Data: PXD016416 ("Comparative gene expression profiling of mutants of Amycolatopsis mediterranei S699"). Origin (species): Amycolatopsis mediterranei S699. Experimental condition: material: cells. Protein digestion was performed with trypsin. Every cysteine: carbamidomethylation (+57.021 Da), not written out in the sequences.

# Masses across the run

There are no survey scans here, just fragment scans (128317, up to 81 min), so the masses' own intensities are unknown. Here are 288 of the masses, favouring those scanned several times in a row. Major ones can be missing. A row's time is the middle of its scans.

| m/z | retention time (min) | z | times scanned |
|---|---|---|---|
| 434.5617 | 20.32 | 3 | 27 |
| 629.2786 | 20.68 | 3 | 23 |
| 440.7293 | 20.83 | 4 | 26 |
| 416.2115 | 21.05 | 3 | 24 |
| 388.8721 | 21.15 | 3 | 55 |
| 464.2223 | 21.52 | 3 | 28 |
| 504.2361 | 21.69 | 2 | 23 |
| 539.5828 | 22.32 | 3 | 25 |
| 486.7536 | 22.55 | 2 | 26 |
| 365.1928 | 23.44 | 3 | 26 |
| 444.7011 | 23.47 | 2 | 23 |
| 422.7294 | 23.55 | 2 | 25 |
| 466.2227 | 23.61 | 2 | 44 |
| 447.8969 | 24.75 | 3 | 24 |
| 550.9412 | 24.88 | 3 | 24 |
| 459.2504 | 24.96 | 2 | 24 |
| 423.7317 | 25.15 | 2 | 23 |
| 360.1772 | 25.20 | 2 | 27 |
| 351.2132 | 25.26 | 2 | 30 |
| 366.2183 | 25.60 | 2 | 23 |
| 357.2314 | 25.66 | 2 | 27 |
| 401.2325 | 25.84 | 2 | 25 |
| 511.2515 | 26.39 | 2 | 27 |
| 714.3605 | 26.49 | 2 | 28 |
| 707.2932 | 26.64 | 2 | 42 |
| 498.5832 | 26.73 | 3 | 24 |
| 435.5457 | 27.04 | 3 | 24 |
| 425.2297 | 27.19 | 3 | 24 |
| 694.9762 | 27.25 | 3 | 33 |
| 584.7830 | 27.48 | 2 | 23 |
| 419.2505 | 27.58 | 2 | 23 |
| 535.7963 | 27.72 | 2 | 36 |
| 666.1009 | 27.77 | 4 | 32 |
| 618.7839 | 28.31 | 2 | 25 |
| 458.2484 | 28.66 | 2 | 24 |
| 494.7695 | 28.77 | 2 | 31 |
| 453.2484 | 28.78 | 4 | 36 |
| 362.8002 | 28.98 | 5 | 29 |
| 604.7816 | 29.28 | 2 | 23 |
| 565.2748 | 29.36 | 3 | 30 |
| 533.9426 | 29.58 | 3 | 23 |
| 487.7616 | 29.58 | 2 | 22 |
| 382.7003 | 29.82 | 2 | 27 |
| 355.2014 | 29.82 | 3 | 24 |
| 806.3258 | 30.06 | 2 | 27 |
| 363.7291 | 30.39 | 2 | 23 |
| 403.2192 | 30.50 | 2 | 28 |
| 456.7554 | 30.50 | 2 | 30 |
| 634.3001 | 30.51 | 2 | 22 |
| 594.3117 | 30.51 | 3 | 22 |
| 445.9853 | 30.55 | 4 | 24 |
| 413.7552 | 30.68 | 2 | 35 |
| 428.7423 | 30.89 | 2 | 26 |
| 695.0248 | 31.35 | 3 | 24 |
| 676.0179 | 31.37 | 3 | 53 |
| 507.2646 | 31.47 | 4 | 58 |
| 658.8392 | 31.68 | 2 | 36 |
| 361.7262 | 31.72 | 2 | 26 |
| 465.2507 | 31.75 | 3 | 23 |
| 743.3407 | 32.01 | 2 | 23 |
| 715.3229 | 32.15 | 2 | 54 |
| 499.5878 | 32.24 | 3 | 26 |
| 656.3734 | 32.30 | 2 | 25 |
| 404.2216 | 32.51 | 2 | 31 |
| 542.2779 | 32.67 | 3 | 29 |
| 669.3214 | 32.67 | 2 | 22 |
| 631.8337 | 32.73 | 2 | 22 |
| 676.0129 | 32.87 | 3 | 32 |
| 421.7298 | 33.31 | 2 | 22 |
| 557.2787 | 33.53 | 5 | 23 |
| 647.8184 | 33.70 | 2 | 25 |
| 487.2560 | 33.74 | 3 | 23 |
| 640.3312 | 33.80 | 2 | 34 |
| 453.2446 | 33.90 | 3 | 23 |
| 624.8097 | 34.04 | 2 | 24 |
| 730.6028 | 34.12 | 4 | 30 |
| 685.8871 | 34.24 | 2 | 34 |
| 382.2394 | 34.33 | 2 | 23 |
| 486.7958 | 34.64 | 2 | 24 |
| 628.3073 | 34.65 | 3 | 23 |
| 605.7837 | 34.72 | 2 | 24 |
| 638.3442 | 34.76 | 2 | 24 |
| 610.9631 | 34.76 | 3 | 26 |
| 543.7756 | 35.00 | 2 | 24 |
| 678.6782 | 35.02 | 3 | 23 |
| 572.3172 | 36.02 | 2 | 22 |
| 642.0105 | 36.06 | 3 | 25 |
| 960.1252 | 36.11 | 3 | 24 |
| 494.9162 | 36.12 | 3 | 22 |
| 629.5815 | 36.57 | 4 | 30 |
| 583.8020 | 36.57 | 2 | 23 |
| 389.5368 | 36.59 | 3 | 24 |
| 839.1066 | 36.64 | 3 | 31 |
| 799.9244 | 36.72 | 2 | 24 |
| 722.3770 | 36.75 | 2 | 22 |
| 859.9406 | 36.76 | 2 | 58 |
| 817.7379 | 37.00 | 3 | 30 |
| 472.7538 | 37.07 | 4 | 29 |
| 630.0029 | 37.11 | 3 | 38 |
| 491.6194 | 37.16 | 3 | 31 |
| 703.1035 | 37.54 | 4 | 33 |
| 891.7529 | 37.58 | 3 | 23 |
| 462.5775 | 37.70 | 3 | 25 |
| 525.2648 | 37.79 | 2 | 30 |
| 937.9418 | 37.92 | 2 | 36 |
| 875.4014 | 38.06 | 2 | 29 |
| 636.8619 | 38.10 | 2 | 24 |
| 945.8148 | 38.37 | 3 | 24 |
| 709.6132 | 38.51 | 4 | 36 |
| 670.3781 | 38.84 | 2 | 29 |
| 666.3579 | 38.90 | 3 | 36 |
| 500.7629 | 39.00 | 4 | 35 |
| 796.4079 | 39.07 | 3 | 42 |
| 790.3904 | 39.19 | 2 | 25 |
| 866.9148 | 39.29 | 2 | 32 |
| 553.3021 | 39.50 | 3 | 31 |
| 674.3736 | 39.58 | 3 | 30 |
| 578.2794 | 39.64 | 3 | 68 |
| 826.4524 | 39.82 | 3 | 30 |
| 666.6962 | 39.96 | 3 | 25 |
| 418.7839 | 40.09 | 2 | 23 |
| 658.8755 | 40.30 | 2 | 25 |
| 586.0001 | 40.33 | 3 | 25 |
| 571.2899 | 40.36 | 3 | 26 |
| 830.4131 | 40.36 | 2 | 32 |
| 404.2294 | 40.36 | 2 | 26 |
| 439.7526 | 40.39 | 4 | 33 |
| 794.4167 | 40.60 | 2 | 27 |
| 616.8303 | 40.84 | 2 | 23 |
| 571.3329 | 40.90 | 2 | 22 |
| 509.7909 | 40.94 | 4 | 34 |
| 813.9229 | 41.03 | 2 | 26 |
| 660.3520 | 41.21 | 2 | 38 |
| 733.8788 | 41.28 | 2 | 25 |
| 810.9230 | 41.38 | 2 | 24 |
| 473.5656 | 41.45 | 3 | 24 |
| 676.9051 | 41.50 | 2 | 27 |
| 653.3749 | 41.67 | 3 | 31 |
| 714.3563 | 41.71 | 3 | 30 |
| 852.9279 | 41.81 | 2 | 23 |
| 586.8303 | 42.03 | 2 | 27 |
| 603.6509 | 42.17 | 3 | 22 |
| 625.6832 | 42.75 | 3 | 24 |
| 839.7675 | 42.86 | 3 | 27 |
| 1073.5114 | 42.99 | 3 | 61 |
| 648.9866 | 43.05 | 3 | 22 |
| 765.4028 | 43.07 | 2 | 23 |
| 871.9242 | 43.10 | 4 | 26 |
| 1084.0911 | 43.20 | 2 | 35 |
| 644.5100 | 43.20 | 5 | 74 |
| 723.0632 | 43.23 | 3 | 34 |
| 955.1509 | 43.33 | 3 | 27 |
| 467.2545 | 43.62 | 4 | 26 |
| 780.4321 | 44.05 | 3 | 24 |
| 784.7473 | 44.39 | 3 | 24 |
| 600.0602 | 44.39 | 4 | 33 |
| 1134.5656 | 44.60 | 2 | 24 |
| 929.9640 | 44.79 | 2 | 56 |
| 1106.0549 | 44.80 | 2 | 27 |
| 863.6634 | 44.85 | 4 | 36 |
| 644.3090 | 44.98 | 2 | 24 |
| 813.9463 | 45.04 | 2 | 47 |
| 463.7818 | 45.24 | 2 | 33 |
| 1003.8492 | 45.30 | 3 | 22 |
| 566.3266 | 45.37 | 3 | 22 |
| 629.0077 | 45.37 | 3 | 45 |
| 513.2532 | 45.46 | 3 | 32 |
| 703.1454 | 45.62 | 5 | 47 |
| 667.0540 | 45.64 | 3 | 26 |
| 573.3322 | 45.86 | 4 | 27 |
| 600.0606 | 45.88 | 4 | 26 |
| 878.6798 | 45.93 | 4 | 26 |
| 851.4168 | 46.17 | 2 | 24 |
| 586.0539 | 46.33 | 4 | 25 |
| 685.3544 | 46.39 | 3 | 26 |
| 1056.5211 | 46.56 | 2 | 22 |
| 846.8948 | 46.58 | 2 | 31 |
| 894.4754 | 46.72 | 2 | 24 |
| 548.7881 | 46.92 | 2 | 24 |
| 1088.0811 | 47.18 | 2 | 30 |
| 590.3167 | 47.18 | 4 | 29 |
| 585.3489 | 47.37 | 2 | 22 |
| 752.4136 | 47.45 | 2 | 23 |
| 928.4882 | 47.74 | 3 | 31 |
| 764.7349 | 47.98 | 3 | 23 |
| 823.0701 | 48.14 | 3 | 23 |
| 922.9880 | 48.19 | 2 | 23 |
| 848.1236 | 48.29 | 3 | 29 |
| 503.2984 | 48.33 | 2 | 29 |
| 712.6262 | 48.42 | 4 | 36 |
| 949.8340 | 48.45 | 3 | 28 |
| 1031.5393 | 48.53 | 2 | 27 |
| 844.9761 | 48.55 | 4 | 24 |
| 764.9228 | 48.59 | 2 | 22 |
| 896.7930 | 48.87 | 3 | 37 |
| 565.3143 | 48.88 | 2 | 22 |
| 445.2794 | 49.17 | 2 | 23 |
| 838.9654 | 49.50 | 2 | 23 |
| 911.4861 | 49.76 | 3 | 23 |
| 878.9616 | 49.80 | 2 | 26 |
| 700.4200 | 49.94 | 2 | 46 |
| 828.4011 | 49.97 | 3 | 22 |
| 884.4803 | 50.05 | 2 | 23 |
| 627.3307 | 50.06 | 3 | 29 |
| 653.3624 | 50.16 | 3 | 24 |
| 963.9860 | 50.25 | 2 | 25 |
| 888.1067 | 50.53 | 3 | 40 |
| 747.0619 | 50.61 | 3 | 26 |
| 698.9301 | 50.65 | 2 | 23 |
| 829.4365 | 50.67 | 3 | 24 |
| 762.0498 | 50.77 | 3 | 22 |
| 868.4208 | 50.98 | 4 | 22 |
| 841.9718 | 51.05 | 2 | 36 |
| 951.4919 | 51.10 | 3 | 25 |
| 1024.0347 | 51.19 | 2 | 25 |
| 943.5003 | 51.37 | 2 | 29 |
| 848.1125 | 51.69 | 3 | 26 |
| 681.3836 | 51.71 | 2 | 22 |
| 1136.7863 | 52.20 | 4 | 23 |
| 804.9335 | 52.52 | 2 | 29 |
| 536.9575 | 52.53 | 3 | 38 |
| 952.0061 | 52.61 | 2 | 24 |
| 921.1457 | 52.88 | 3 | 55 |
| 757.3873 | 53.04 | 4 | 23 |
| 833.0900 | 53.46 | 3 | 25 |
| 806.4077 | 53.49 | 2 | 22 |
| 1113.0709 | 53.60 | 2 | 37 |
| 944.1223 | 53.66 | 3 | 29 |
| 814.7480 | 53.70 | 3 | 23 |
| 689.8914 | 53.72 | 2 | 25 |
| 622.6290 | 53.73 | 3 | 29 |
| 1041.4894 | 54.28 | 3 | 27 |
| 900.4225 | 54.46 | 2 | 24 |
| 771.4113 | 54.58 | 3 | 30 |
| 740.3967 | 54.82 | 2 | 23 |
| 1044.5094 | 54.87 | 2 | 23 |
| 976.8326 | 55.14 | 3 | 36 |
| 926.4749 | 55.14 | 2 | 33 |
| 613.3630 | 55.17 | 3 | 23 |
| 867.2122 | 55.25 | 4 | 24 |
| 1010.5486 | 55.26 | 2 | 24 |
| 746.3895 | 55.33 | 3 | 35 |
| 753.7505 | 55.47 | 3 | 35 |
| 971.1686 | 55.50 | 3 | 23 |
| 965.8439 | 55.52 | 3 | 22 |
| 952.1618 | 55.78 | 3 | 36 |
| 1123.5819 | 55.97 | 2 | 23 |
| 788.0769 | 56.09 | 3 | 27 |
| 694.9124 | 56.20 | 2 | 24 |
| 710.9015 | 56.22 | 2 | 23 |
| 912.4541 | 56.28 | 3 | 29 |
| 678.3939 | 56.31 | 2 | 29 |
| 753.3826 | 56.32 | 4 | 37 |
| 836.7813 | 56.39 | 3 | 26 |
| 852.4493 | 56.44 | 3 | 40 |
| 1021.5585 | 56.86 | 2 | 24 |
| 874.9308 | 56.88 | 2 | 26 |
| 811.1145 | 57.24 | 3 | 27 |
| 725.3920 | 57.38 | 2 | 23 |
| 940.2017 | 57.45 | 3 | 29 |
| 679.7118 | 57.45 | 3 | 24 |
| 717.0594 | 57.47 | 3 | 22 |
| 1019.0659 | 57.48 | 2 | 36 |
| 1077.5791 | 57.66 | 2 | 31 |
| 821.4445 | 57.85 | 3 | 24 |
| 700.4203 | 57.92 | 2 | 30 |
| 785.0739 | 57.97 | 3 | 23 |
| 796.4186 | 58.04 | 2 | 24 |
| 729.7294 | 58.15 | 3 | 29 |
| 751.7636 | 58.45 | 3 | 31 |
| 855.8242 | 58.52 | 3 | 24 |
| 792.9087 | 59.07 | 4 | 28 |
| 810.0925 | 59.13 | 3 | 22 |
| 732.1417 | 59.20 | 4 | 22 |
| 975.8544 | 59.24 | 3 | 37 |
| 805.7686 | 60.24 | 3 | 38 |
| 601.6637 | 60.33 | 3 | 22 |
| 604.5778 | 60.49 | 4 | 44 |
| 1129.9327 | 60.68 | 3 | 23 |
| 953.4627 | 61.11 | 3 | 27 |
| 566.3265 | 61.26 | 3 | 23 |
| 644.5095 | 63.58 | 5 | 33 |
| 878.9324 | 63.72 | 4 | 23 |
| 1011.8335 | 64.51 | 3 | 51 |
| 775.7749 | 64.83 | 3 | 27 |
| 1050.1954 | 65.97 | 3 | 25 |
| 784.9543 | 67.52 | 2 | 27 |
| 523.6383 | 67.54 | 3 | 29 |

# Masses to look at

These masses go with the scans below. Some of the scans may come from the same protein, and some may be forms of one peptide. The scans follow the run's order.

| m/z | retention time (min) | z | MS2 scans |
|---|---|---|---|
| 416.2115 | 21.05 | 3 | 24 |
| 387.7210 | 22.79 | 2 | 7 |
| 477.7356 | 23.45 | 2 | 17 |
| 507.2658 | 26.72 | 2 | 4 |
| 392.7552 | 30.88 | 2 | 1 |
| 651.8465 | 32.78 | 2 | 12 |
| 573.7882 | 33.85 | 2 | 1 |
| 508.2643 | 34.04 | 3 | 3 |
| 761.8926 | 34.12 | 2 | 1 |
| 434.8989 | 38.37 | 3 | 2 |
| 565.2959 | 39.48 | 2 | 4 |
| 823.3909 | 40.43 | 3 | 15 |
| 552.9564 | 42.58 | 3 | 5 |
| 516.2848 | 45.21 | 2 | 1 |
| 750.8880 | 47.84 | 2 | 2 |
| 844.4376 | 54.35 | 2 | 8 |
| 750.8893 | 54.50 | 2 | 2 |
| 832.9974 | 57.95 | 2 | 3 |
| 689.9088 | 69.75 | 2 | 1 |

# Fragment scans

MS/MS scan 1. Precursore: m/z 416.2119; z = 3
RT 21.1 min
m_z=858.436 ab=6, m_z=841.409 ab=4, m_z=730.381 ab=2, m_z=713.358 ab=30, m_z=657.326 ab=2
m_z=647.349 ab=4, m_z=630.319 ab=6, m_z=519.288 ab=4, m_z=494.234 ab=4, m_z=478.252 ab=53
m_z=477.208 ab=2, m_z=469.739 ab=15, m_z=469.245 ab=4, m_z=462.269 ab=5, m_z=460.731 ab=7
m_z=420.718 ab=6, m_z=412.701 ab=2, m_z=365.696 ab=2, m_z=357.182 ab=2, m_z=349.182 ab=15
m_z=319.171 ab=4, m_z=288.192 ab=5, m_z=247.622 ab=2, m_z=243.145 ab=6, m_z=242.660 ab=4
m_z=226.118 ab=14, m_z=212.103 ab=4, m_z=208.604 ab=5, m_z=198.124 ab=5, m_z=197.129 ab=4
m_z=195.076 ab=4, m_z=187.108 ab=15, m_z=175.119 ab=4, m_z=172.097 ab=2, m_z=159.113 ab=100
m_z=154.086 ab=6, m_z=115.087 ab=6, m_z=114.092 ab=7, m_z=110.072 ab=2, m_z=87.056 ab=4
Rank 1: not identified

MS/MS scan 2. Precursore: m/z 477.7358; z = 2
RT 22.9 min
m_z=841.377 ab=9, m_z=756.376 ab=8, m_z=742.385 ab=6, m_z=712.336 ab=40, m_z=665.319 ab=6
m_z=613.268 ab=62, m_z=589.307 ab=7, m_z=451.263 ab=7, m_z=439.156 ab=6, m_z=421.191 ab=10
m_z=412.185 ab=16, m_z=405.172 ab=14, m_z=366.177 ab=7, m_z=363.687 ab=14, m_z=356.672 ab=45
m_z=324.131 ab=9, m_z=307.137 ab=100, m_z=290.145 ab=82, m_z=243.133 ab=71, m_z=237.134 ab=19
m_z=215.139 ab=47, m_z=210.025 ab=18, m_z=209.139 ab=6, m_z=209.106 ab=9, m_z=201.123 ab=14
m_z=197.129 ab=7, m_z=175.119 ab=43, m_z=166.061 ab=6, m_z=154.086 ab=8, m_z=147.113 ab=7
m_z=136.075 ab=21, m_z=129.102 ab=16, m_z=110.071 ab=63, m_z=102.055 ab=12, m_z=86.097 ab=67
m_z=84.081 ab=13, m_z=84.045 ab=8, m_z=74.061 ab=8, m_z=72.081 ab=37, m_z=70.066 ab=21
Rank 1: LEVHADDR, probability 99%
From: Thiazole synthase (thiG, A0A9R0P6Y8)
Peak annotations: immonium V (72.081) | immonium E-H2O (84.045) | immonium L/I (86.097) | immonium E (102.055) | immonium H (110.071) | y1 (175.119) | internal VH-CO (209.139) | a2 (215.139) | internal VH (237.134) | b2 (243.133) | y2 (290.145) | y5^2 (307.137) | internal HAD (324.131) | y6^2 (356.672) | internal EVH (366.177) | y3 (405.172) | y7-H2O^2 (412.185) | y7^2 (421.191) | internal HADD (439.156) | y5 (613.268) | b6 (665.319) | y6 (712.336) | y7 (841.377)

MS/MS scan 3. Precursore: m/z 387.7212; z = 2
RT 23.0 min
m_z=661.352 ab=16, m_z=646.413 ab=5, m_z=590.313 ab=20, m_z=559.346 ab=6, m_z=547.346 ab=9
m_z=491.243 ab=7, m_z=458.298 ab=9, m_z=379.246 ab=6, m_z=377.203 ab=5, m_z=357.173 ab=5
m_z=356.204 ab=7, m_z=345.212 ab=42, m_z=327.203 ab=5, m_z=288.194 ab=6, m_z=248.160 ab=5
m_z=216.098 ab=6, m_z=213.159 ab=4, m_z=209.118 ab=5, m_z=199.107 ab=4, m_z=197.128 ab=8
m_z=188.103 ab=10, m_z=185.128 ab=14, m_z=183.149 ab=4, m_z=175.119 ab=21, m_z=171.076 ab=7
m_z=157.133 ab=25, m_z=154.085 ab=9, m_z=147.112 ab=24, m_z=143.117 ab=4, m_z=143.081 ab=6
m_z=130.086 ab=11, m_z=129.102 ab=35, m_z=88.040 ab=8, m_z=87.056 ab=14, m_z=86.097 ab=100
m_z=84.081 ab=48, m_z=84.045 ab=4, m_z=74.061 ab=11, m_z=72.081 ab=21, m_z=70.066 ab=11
Rank 1: LAVNTEK, probability 90%; NTTIPTK, probability 5%
Different peptides fit this precursor.
From: ABC-type quaternary amine transporter (RAM_40905, A0A9R0UDB6)
Peak annotations (best match): immonium V (72.081) | immonium T (74.061) | immonium E-H2O (84.045) | immonium K-NH3 (84.081) | immonium L/I (86.097) | immonium N (87.056) | y1-H2O (129.102) | y1-NH3 (130.086) | y1 (147.112) | a2 (157.133) | b2 (185.128) | internal NT-CO (188.103) | internal NT (216.098) | y3 (377.203) | y4 (491.243) | y5 (590.313) | y6 (661.352)

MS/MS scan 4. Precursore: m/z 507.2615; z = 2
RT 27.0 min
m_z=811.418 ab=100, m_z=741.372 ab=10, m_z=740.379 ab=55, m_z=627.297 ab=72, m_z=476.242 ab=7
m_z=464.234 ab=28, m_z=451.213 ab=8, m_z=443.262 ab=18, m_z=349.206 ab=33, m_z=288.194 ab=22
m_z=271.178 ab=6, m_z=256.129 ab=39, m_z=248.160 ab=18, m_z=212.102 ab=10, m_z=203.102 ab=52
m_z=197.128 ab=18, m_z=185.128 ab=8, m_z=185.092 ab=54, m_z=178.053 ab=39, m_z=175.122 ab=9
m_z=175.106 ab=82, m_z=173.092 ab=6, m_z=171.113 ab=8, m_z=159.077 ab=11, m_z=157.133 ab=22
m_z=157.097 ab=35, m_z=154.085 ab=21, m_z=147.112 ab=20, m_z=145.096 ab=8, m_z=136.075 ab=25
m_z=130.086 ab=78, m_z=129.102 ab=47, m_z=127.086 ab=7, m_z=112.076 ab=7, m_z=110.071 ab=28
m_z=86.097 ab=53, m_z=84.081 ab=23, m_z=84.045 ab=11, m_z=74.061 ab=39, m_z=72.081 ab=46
Rank 1: TTAIYDTTK, probability 99%
From: Valine dehydrogenase (RAM_35720, A0A9R0P3J8)
Peak annotations: a1 (74.061) | immonium K-NH3 (84.081) | immonium L/I (86.097) | y1-H2O (129.102) | y1-NH3 (130.086) | immonium Y (136.075) | internal TA-CO (145.096) | y1 (147.112) | internal AI-CO (157.133) | internal TA (173.092) | a2 (175.106) | b2-H2O (185.092) | internal AI (185.128) | b2 (203.102) | y2 (248.160) | b3-H2O (256.129) | y3 (349.206) | y4 (464.234) | y5 (627.297) | y6 (740.379) | y7 (811.418)

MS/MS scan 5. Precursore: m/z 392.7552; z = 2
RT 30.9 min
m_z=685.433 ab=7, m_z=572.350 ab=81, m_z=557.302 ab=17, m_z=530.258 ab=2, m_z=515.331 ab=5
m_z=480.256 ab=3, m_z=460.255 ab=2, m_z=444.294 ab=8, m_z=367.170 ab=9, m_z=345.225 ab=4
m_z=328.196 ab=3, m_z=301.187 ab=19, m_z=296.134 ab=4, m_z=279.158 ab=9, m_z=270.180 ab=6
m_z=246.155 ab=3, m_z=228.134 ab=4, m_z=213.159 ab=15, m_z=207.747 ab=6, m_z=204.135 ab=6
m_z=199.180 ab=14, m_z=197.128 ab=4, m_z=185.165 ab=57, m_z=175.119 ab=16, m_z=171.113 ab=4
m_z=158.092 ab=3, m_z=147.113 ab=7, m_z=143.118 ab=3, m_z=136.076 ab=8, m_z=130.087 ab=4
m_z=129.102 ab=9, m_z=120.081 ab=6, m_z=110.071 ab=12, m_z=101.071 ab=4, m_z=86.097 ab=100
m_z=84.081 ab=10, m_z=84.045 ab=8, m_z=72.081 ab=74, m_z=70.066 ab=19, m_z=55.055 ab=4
Rank 1: VLGAVVAR, probability 99%
From: ABC-type quaternary amine transporter (RAM_40905, A0A9R0UDB6)
Peak annotations: immonium V (72.081) | immonium L/I (86.097) | internal LG-CO (143.118) | y1-NH3 (158.092) | internal LG (171.113) | y1 (175.119) | a2 (185.165) | b2 (213.159) | internal GAV (228.134) | y2 (246.155) | b3 (270.180) | y3-NH3 (328.196) | y3 (345.225) | y4 (444.294) | y5 (515.331) | y6 (572.350) | y7 (685.433)

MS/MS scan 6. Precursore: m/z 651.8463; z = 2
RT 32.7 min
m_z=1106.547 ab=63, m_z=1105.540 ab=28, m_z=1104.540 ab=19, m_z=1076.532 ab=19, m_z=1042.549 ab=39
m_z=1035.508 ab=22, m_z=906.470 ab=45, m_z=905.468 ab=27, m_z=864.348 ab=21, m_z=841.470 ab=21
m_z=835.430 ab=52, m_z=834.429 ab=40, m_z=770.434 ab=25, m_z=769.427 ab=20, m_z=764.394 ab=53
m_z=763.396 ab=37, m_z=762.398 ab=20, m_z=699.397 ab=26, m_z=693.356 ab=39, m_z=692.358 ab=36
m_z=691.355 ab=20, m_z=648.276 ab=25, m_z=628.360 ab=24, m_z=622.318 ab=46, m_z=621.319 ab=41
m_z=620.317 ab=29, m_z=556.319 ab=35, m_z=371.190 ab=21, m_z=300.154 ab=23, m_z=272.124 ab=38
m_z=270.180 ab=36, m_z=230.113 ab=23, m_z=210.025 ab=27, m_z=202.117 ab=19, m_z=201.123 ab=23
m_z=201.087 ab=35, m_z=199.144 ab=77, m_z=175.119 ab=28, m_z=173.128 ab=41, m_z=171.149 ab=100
Rank 1: VVAEAAAAGLM(ox)QR, probability 99%
From: Small ribosomal subunit protein uS2 (rpsB, A0A9R0NTT9)
Peak annotations: a2 (171.149) | y1 (175.119) | b2 (199.144) | b3 (270.180) | internal AEA (272.124) | internal VAE (300.154) | internal VAEA (371.190) | y5-CH4SO (556.319) | y5 (620.317) | y6 (691.355) | y7 (762.398) | y8-CH4SO (769.427) | y11 (1104.540)

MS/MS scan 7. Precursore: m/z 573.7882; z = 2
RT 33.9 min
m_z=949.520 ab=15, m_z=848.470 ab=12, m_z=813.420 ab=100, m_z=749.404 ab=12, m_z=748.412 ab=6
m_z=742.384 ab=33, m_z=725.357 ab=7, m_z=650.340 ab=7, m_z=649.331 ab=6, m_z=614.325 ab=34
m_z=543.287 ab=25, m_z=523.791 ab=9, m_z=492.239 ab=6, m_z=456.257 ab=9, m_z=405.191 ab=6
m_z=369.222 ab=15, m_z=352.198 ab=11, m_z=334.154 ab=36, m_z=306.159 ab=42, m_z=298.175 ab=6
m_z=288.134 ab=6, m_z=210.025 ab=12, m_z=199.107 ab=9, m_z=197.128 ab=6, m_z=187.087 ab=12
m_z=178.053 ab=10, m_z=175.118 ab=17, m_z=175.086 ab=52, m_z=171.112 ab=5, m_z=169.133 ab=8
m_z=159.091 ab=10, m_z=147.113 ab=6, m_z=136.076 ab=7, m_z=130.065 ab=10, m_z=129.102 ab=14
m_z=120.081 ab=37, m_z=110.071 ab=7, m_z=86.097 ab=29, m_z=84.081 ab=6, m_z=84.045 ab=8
Rank 1: FWAQASSPPR, probability 99%
From: Thiazole synthase (thiG, A0A9R0P6Y8)
Peak annotations: immonium Q-NH3 (84.045) | immonium F (120.081) | immonium W (159.091) | y1 (175.118) | a2 (306.159) | b2 (334.154) | y3-NH3 (352.198) | y3 (369.222) | b3 (405.191) | y4 (456.257) | y5 (543.287) | y6 (614.325) | y7-NH3 (725.357) | y7 (742.384) | y8 (813.420)

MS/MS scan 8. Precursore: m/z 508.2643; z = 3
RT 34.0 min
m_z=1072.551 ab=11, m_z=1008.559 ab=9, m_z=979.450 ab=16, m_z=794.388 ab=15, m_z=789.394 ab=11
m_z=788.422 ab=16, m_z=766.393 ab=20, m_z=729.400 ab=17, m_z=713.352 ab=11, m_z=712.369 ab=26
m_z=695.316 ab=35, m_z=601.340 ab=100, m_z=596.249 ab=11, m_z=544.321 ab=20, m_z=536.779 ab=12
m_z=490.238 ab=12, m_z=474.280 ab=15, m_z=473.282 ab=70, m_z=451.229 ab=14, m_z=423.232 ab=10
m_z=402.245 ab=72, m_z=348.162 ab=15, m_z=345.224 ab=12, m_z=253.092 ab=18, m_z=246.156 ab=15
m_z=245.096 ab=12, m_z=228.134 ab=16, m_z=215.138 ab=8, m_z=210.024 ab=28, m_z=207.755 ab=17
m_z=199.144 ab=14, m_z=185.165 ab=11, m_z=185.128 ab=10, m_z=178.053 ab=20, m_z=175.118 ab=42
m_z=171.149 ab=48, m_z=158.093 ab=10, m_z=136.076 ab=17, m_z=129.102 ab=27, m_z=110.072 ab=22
Rank 1: VVDHPM(ox)VQGAAGVAR, probability 99%
From: YtxH domain-containing protein (RAM_33780, A0A9R0P2V8)
Peak annotations: immonium H (110.072) | y1-NH3 (158.093) | a2 (171.149) | y1 (175.118) | b2 (199.144) | internal VQ (228.134) | internal PM(ox) (245.096) | y2 (246.156) | internal DH (253.092) | y3 (345.224) | b6^2 (348.162) | y4 (402.245) | a4 (423.232) | b4 (451.229) | y5 (473.282) | b9^2 (490.238) | y11^2 (536.779) | y6 (544.321) | y7 (601.340) | b6 (695.316) | y8 (729.400) | a7 (766.393) | b7 (794.388) | y11-CH4SO (1008.559) | y11 (1072.551)

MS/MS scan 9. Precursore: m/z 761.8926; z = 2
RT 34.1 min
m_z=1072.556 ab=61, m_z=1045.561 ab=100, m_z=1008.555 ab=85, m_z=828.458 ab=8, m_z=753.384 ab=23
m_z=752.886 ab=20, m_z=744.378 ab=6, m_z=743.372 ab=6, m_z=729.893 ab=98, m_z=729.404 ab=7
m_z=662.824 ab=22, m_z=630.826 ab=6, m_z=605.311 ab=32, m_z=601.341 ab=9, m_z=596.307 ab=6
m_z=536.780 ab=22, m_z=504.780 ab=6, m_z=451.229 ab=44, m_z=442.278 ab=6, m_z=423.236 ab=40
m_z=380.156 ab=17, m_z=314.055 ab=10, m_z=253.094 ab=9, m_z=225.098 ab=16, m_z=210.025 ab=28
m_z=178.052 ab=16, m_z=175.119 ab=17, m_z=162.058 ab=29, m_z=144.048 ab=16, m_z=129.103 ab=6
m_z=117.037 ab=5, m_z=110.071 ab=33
The same neutral mass as scan 8, at another charge and at about the same time. Recurring here: that scan's b4, y1, y7, y8, y11 and y11^2.
Rank 1: VVDHPM(ox)VQGAAGVAR, probability 99%
From: YtxH domain-containing protein (RAM_33780, A0A9R0P2V8)
Peak annotations: immonium H (110.071) | y1 (175.119) | a4 (423.236) | b4 (451.229) | y11-CH4SO^2 (504.780) | y11^2 (536.780) | y7 (601.341) | y12^2 (605.311) | y13-CH4SO^2 (630.826) | y13^2 (662.824) | y8 (729.404) | precursor-CH4SO^2 (729.893) | precursor-H2O^2 (752.886) | precursor-NH3^2 (753.384) | y11-CH4SO (1008.555) | y11 (1072.556)

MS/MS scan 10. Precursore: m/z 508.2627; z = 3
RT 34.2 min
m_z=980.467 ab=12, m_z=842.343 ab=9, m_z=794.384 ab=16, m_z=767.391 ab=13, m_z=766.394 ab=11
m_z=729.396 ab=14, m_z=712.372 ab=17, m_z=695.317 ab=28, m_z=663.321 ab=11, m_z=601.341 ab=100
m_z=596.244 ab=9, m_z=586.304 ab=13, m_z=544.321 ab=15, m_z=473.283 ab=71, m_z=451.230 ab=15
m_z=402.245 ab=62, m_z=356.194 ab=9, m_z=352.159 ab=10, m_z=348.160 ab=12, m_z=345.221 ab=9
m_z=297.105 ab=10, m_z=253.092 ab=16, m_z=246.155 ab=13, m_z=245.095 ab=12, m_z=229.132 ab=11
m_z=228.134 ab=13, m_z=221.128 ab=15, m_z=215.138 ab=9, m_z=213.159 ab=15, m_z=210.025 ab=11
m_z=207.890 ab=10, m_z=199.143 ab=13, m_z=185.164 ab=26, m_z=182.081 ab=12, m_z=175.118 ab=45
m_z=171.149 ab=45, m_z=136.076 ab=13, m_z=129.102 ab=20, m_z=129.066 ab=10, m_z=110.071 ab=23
Same neutral mass as scan 9, at another charge and at about the same time. Shared peaks include that scan's b4, y1, y7 and y8.
Rank 1: VVDHPM(ox)VQGAAGVAR, probability 99%
From: YtxH domain-containing protein (RAM_33780, A0A9R0P2V8)
Peak annotations: immonium H (110.071) | internal GA (129.066) | a2 (171.149) | y1 (175.118) | b2 (199.143) | internal VQ (228.134) | y2-NH3 (229.132) | internal PM(ox) (245.095) | y2 (246.155) | internal DH (253.092) | y3 (345.221) | b6^2 (348.160) | internal VDH (352.159) | internal VQGA (356.194) | y4 (402.245) | b4 (451.230) | y5 (473.283) | y6 (544.321) | y7 (601.341) | b6 (695.317) | y8 (729.396) | a7 (766.394) | b7 (794.384)

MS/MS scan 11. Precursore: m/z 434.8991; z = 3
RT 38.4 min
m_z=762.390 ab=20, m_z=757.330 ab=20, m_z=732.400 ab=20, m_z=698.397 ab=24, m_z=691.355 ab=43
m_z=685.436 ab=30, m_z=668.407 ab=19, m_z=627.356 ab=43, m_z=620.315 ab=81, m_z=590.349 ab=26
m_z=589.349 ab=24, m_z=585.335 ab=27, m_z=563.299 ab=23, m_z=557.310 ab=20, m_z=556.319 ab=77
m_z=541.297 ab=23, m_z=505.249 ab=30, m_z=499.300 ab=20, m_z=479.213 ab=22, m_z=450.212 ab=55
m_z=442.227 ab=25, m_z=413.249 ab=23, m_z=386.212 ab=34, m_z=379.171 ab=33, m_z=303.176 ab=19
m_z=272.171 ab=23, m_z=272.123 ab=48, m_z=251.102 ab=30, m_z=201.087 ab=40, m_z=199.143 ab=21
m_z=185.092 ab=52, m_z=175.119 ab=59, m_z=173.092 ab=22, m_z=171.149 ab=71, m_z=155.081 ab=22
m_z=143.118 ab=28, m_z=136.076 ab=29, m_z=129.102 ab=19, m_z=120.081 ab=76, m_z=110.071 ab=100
Same neutral mass as scan 6, at another charge, but 6 min later. Shared peaks include scan 6's b2, y1, y5, y6 and y7.
Rank 1: VVAEAAAAGLM(ox)QR, probability 99%
From: Small ribosomal subunit protein uS2 (rpsB, A0A9R0NTT9)
Peak annotations: a2 (171.149) | y1 (175.119) | b2 (199.143) | internal AEA (272.123) | y2 (303.176) | y3-CH4SO (386.212) | y3 (450.212) | y4-CH4SO (499.300) | b6 (541.297) | y5-CH4SO (556.319) | y4 (563.299) | y5 (620.315) | y6-CH4SO (627.356) | y6 (691.355) | y7-CH4SO (698.397) | y7 (762.390)

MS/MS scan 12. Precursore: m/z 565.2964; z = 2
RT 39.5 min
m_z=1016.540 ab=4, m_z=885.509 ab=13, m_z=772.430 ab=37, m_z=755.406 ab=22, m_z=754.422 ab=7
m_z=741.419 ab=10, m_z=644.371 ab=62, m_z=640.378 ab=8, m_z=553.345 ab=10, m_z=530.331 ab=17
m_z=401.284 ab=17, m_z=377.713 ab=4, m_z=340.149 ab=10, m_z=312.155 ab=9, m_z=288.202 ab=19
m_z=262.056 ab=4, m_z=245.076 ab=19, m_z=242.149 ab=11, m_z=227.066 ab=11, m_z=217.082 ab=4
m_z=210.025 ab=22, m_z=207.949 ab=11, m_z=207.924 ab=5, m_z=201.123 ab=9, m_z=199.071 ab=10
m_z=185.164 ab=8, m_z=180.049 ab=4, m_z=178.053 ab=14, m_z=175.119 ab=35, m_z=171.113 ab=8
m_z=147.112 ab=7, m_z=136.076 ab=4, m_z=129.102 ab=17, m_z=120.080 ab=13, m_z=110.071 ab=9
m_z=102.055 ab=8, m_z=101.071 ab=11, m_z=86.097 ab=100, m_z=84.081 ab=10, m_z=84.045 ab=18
Rank 1: EDLQNELLR, probability 99%
From: ABC-type quaternary amine transporter (RAM_40905, A0A9R0UDB6)
Peak annotations: immonium E-H2O (84.045) | immonium L/I (86.097) | immonium Q (101.071) | a1 (102.055) | y1 (175.119) | a2 (217.082) | b2-H2O (227.066) | internal LQ (242.149) | b2 (245.076) | y2 (288.202) | b3-H2O (340.149) | y6-H2O^2 (377.713) | y3 (401.284) | y4 (530.331) | y5 (644.371) | y6-H2O (754.422) | y6-NH3 (755.406) | y6 (772.430) | y7 (885.509)

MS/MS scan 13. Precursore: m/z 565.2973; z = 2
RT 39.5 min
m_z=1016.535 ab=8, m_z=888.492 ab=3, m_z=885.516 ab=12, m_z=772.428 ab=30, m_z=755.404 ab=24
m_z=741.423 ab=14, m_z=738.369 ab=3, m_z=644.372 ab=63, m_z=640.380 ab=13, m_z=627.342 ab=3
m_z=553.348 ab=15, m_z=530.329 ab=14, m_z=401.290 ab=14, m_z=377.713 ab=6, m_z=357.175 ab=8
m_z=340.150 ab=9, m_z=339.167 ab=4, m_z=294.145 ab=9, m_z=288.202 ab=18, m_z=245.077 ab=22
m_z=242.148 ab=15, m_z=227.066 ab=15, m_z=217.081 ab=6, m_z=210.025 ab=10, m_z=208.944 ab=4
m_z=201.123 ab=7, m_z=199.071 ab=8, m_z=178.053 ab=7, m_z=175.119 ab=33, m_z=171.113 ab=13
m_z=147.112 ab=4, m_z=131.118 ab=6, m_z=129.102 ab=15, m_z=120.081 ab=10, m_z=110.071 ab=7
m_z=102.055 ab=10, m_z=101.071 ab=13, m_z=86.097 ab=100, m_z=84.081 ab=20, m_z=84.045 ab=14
The same precursor as scan 12 and at about the same time. Shared peaks include scan 12's b2, y1, y2, y3, y4, y5, y6 and y7.
Rank 1: EDLQNELLR, probability 99%
From: ABC-type quaternary amine transporter (RAM_40905, A0A9R0UDB6)
Peak annotations: immonium E-H2O (84.045) | immonium L/I (86.097) | immonium Q (101.071) | a1 (102.055) | y1 (175.119) | a2 (217.081) | b2-H2O (227.066) | internal LQ (242.148) | b2 (245.077) | y2 (288.202) | b3-H2O (340.150) | internal DLQ (357.175) | y6-H2O^2 (377.713) | y3 (401.290) | y4 (530.329) | y5-NH3 (627.342) | y5 (644.372) | y6-NH3 (755.404) | y6 (772.428) | y7 (885.516)

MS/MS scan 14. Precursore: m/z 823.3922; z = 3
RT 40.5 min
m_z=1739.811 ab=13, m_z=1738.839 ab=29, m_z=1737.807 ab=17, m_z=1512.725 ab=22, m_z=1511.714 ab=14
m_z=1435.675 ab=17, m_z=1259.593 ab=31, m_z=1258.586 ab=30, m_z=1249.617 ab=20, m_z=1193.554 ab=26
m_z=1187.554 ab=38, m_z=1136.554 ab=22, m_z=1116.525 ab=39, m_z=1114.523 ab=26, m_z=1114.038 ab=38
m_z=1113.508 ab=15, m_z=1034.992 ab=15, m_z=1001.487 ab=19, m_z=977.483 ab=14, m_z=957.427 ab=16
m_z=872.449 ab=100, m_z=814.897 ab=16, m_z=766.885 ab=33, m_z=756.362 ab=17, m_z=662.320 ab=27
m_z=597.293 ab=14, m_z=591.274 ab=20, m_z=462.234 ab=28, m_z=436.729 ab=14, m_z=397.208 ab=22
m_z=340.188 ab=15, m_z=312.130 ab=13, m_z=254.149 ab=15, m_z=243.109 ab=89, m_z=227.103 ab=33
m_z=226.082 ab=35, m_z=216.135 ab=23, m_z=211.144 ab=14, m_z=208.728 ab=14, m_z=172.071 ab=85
Rank 1: NGASADSKPEPGVAADEPLAEWEK, probability 99%
From: Small ribosomal subunit protein uS2 (rpsB, A0A9R0NTT9)
Peak annotations: b2 (172.071) | internal PL (211.144) | internal SK (216.135) | b3-NH3 (226.082) | internal PE (227.103) | b3 (243.109) | internal PGV (254.149) | b4-H2O (312.130) | internal EPL (340.188) | y7^2 (436.729) | y3 (462.234) | y4 (591.274) | y5 (662.320) | y14^2 (756.362) | y7 (872.449) | b10 (957.427) | y8 (1001.487) | y9 (1116.525) | y10 (1187.554) | b13-NH3 (1193.554) | y11 (1258.586) | y11 isotope (1259.593) | y14 (1511.714) | y14 isotope (1512.725) | y16 (1737.807)

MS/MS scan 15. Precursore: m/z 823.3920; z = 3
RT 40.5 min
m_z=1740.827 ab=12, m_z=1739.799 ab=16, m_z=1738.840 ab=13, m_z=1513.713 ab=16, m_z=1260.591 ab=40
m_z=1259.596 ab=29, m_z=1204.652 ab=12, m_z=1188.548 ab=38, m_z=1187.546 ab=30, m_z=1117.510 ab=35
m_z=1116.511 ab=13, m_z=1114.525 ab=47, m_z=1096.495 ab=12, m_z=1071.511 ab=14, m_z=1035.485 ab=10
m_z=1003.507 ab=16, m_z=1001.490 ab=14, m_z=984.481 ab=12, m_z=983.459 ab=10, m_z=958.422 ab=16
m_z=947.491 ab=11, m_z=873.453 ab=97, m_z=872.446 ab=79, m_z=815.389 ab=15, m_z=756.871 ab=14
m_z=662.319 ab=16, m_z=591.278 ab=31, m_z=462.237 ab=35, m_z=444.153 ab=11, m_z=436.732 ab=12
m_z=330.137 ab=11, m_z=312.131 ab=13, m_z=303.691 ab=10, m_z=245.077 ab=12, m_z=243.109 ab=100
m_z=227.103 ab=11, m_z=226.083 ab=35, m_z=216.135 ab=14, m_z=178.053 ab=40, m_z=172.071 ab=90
The same precursor as scan 14 and at about the same time. Shared peaks include scan 14's y3, y4, y5, y7, y7^2, y8, y9 and y10.
Rank 1: NGASADSKPEPGVAADEPLAEWEK, probability 90%
From: Small ribosomal subunit protein uS2 (rpsB, A0A9R0NTT9)
Peak annotations: b2 (172.071) | internal SK (216.135) | b3-NH3 (226.083) | internal PE (227.103) | b3 (243.109) | internal DE (245.077) | b4-H2O (312.131) | b4 (330.137) | y7^2 (436.732) | y3 (462.237) | y4 (591.278) | y5 (662.319) | y7 (872.446) | y8-NH3 (984.481) | y8 (1001.490) | y9 (1116.511) | y10 (1187.546) | y10 isotope (1188.548)

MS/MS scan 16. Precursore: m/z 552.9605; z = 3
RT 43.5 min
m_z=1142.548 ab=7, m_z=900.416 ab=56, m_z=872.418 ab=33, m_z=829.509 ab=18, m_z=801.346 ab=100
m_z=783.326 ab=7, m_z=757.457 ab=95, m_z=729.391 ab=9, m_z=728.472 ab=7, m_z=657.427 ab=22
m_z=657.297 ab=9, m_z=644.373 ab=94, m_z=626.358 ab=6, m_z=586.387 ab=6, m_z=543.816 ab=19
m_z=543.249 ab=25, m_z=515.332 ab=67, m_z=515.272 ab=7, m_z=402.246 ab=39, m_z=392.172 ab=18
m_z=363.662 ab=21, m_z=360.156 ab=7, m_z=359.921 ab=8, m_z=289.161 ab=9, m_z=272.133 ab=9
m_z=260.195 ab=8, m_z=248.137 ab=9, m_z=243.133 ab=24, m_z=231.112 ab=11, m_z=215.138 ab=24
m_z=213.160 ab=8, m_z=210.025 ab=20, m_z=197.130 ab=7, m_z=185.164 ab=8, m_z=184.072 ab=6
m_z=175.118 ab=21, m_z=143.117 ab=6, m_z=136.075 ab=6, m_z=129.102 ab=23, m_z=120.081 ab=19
Rank 1: RADAEGGSGVLELLNR, probability 99%
From: Thiazole synthase (thiG, A0A9R0P6Y8)
Peak annotations: y1 (175.118) | internal VL-CO (185.164) | internal VL (213.160) | internal LE-CO (215.138) | internal LE (243.133) | b5^2 (272.133) | y2 (289.161) | b8-H2O^2 (363.662) | b9-H2O^2 (392.172) | y3 (402.246) | y4 (515.332) | b5 (543.249) | y5-H2O (626.358) | y5 (644.373) | b7 (657.297) | y6 (757.457) | b9-H2O (783.326) | b9 (801.346) | a10 (872.418) | b10 (900.416) | b12 (1142.548)

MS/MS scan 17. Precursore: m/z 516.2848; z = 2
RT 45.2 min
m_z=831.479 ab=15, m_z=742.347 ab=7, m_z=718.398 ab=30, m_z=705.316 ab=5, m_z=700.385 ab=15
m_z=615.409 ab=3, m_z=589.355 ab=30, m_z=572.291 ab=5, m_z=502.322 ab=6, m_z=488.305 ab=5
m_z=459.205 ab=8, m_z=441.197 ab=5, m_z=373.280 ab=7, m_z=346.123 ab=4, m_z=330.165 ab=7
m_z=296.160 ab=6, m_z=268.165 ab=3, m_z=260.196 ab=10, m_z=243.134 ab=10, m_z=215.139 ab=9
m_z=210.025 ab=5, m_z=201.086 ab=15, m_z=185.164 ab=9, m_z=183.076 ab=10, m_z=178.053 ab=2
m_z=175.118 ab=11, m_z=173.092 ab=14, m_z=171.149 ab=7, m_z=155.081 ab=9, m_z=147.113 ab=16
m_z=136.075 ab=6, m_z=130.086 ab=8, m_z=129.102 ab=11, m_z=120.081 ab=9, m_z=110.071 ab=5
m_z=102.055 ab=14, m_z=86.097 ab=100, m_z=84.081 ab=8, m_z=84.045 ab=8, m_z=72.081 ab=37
Rank 1: EALETDLIK, probability 99%
From: Thiazole synthase (thiG, A0A9R0P6Y8)
Peak annotations: immonium E-H2O (84.045) | immonium K-NH3 (84.081) | immonium L/I (86.097) | a1 (102.055) | y1-H2O (129.102) | y1-NH3 (130.086) | y1 (147.113) | a2 (173.092) | b2-H2O (183.076) | b2 (201.086) | internal LE-CO (215.139) | internal LE (243.134) | y2 (260.196) | b3-H2O (296.160) | internal TDL (330.165) | internal ETD (346.123) | y3 (373.280) | internal LETD (459.205) | y4 (488.305) | y5 (589.355) | y6-H2O (700.385) | y6 (718.398) | y7 (831.479)

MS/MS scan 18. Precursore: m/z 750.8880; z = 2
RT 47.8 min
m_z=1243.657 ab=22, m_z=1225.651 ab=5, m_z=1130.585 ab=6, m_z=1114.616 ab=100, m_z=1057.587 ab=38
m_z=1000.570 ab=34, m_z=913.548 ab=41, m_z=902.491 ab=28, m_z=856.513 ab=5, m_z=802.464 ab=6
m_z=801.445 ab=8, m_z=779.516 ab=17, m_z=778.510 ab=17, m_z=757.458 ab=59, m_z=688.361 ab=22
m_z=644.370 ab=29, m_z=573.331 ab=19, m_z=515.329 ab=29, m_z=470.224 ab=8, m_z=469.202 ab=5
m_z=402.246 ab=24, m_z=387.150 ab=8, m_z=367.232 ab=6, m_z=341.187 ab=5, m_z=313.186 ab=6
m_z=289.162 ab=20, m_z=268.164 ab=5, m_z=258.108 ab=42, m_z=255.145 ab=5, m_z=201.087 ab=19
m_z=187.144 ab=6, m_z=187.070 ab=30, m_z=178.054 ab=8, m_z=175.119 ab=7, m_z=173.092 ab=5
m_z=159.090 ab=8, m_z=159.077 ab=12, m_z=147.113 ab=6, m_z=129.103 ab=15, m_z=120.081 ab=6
Against scan 16, this peptide measures about 156.10 Da lighter. Recurring here: that scan's y1, y2, y3, y4, y5 and y6. Shifted by that mass: that scan's b5 to 387.150 (b4 here).
Rank 1: ADAEGGSGVLELLNR, probability 99%
From: Thiazole synthase (thiG, A0A9R0P6Y8)
Peak annotations: a2 (159.077) | internal AE-CO (173.092) | y1 (175.119) | b2 (187.070) | internal AE (201.087) | b3 (258.108) | y2 (289.162) | b4 (387.150) | y3 (402.246) | y4 (515.329) | y5 (644.370) | y6 (757.458) | y7 (856.513) | y8 (913.548) | y9 (1000.570) | y10 (1057.587) | y11 (1114.616) | y12-H2O (1225.651) | y12 (1243.657)
Likely interfering peptide: IGKLPVAVPSGVEVTIDGQQIK/3 at m/z 750.10, with y1 (147.113) | y5 (573.331) | y6 (688.361) | y7 (801.445) | y8 (902.491)

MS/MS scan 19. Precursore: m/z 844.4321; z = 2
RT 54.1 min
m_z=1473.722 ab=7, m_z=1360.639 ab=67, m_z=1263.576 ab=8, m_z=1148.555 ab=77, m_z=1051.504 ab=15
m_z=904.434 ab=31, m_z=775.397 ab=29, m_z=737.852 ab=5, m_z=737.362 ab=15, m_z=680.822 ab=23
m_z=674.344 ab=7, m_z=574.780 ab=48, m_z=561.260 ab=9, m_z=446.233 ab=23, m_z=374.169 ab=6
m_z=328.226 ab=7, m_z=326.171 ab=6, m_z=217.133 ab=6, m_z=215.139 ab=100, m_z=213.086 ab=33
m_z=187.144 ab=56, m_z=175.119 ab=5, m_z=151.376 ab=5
Rank 1: TLLPDPFETLDAAER, probability 99%
From: Thiazole synthase (thiG, A0A9R0P6Y8)
Peak annotations: y1 (175.119) | a2 (187.144) | internal PD (213.086) | b2 (215.139) | internal LPD (326.171) | b3 (328.226) | internal PFE (374.169) | y4 (446.233) | y5 (561.260) | y10^2 (574.780) | y6 (674.344) | y12^2 (680.822) | y13^2 (737.362) | y7 (775.397) | y8 (904.434) | y9 (1051.504) | y10 (1148.555) | y11 (1263.576) | y12 (1360.639) | y13 (1473.722)

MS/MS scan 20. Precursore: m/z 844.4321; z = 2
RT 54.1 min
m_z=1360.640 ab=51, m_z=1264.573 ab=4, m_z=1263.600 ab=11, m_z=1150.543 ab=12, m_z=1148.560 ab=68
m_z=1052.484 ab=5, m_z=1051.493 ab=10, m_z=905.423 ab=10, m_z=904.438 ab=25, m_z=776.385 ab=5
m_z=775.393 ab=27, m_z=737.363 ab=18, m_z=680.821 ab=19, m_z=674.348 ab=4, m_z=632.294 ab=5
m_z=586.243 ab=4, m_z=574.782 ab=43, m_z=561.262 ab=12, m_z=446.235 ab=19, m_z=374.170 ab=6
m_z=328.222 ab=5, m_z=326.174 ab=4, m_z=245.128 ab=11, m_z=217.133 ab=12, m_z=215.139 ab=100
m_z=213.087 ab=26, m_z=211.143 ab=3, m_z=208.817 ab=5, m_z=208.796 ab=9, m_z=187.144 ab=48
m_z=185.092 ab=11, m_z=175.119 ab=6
The same precursor as scan 19 and at about the same time. The peaks in common include that scan's y7, y8, y9, y10, y10^2, y12, y12^2 and y13^2.
Rank 1: TLLPDPFETLDAAER, probability 99%
From: Thiazole synthase (thiG, A0A9R0P6Y8)
Peak annotations: y1 (175.119) | internal PD-CO (185.092) | a2 (187.144) | internal LP (211.143) | internal PD (213.087) | b2 (215.139) | internal PF-CO (217.133) | internal PF (245.128) | b3 (328.222) | internal PFE (374.170) | y4 (446.235) | y5 (561.262) | y10^2 (574.782) | y11^2 (632.294) | y6 (674.348) | y12^2 (680.821) | y13^2 (737.363) | y7 (775.393) | y8 (904.438) | y9 (1051.493) | y10 (1148.560) | y12 (1360.640)

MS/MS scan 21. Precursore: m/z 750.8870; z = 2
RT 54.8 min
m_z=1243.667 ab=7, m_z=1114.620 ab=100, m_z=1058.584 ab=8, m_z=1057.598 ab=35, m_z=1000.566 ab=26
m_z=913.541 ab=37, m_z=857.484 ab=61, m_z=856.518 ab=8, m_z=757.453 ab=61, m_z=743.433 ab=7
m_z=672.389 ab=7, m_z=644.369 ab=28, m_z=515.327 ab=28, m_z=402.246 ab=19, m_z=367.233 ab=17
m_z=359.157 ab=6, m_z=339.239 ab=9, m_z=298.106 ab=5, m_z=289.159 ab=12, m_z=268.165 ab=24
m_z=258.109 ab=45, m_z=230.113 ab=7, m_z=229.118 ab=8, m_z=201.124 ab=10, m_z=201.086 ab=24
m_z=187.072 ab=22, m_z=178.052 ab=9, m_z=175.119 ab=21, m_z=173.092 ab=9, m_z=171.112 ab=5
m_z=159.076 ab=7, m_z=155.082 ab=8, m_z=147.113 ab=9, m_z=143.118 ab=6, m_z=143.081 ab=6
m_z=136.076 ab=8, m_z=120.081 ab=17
The same precursor as scan 18, but 7 min later. The peaks in common include that scan's y5, y6, y7, y8, y9, y10, y11 and y12.
Rank 1: ADAEGGSGVLELLNR, probability 99%
From: Thiazole synthase (thiG, A0A9R0P6Y8)
Peak annotations: a2 (159.076) | internal AE-CO (173.092) | y1 (175.119) | b2 (187.072) | internal AE (201.086) | a3 (230.113) | b3 (258.109) | y2 (289.159) | y3 (402.246) | y4 (515.327) | y5 (644.369) | y6 (757.453) | y7 (856.518) | y8 (913.541) | y9 (1000.566) | y10 (1057.598) | y11 (1114.620) | y12 (1243.667)

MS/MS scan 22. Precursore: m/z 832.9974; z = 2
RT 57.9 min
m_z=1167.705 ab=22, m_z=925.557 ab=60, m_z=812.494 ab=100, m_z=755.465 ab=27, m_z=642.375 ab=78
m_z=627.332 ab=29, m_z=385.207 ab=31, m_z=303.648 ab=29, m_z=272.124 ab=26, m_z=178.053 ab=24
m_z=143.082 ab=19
Rank 1: AAELLEIIGLPVELGK, probability 99%
From: ABC-type quaternary amine transporter (RAM_40905, A0A9R0UDB6)
Peak annotations: b2 (143.082) | b3 (272.124) | b4 (385.207) | b6 (627.332) | y6 (642.375) | y7 (755.465) | y8 (812.494) | y9 (925.557) | y11 (1167.705)

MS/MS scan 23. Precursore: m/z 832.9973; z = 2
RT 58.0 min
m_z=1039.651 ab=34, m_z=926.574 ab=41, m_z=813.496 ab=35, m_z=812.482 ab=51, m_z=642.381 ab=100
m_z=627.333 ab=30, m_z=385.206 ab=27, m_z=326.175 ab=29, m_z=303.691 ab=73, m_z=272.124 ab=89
Same precursor as scan 22 and at about the same time. The peaks in common include scan 22's b3, b4, b6, y6 and y8.
Rank 1: AAELLEIIGLPVELGK, probability 90%
From: ABC-type quaternary amine transporter (RAM_40905, A0A9R0UDB6)
Peak annotations: b3 (272.124) | b4 (385.206) | b6 (627.333) | y6 (642.381) | y8 (812.482)

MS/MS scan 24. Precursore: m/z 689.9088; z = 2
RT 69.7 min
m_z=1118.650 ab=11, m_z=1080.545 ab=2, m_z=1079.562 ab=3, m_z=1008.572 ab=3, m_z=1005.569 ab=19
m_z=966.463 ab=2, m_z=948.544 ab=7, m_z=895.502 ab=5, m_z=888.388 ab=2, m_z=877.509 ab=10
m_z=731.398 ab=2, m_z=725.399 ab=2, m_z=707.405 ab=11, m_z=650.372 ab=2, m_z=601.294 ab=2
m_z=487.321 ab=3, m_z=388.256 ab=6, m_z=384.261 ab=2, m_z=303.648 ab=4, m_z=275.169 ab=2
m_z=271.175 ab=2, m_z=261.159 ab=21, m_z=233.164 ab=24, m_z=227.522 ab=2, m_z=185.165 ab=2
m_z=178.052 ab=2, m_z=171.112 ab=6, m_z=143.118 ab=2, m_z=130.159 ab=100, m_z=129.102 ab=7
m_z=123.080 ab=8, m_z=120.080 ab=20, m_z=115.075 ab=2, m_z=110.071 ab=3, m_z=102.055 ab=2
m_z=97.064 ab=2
Rank 1: FLLGAGLGYVLGAK, probability 99%
From: YtxH domain-containing protein (RAM_33780, A0A9R0P2V8)
Peak annotations: immonium F (120.080) | y1-H2O (129.102) | internal LG-CO (143.118) | internal LG (171.112) | a2 (233.164) | b2 (261.159) | y3 (275.169) | y4 (388.256) | y5 (487.321) | y7 (707.405) | y9 (877.509) | y10 (948.544) | y11 (1005.569) | y12 (1118.650)

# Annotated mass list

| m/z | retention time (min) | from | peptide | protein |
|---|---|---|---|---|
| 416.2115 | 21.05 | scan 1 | no label | - |
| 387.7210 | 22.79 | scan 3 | LAVNTEK | ABC-type quaternary amine transporter (A0A9R0UDB6) |
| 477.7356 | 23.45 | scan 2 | LEVHADDR | thiG |
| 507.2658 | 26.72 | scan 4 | TTAIYDTTK | Valine dehydrogenase (A0A9R0P3J8) |
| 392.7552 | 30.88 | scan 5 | VLGAVVAR | ABC-type quaternary amine transporter (A0A9R0UDB6) |
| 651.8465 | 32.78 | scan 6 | VVAEAAAAGLM(ox)QR | rpsB |
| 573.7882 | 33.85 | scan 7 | FWAQASSPPR | thiG |
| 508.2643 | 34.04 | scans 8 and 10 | VVDHPM(ox)VQGAAGVAR | YtxH domain-containing protein (A0A9R0P2V8) |
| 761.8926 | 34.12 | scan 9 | VVDHPM(ox)VQGAAGVAR | YtxH domain-containing protein (A0A9R0P2V8) |
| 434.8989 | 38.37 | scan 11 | VVAEAAAAGLM(ox)QR | rpsB |
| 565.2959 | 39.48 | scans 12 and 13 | EDLQNELLR | ABC-type quaternary amine transporter (A0A9R0UDB6) |
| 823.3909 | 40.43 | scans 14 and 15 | NGASADSKPEPGVAADEPLAEWEK | rpsB |
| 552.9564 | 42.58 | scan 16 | RADAEGGSGVLELLNR | thiG |
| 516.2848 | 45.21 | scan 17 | EALETDLIK | thiG |
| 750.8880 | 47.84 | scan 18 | ADAEGGSGVLELLNR | thiG |
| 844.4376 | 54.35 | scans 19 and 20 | TLLPDPFETLDAAER | thiG |
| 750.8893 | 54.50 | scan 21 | ADAEGGSGVLELLNR | thiG |
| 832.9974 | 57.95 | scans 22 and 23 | AAELLEIIGLPVELGK | ABC-type quaternary amine transporter (A0A9R0UDB6) |
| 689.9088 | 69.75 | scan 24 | FLLGAGLGYVLGAK | YtxH domain-containing protein (A0A9R0P2V8) |

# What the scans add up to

- Scans 2, 7, 16, 17, 18, 19, 20 and 21: 6 peptides of Thiazole synthase (thiG, A0A9R0P6Y8). These scans cover residues 48-63, 90-121 and 243-252 of its 252 residues.
- Scans 3, 5, 12, 13, 22 and 23: 4 peptides of ABC-type quaternary amine transporter (RAM_40905, A0A9R0UDB6). These scans cover residues 116-131, 173-181, 277-283 and 341-348 of its 361 residues.
- Scans 6, 11, 14 and 15: 2 peptides of Small ribosomal subunit protein uS2 (rpsB, A0A9R0NTT9). These scans cover residues 216-228 and 232-255 of its 291 residues.
- Scans 8, 9, 10 and 24: 2 peptides of YtxH domain-containing protein (RAM_33780, A0A9R0P2V8). These scans cover residues 4-17 and 33-47 of its 56 residues.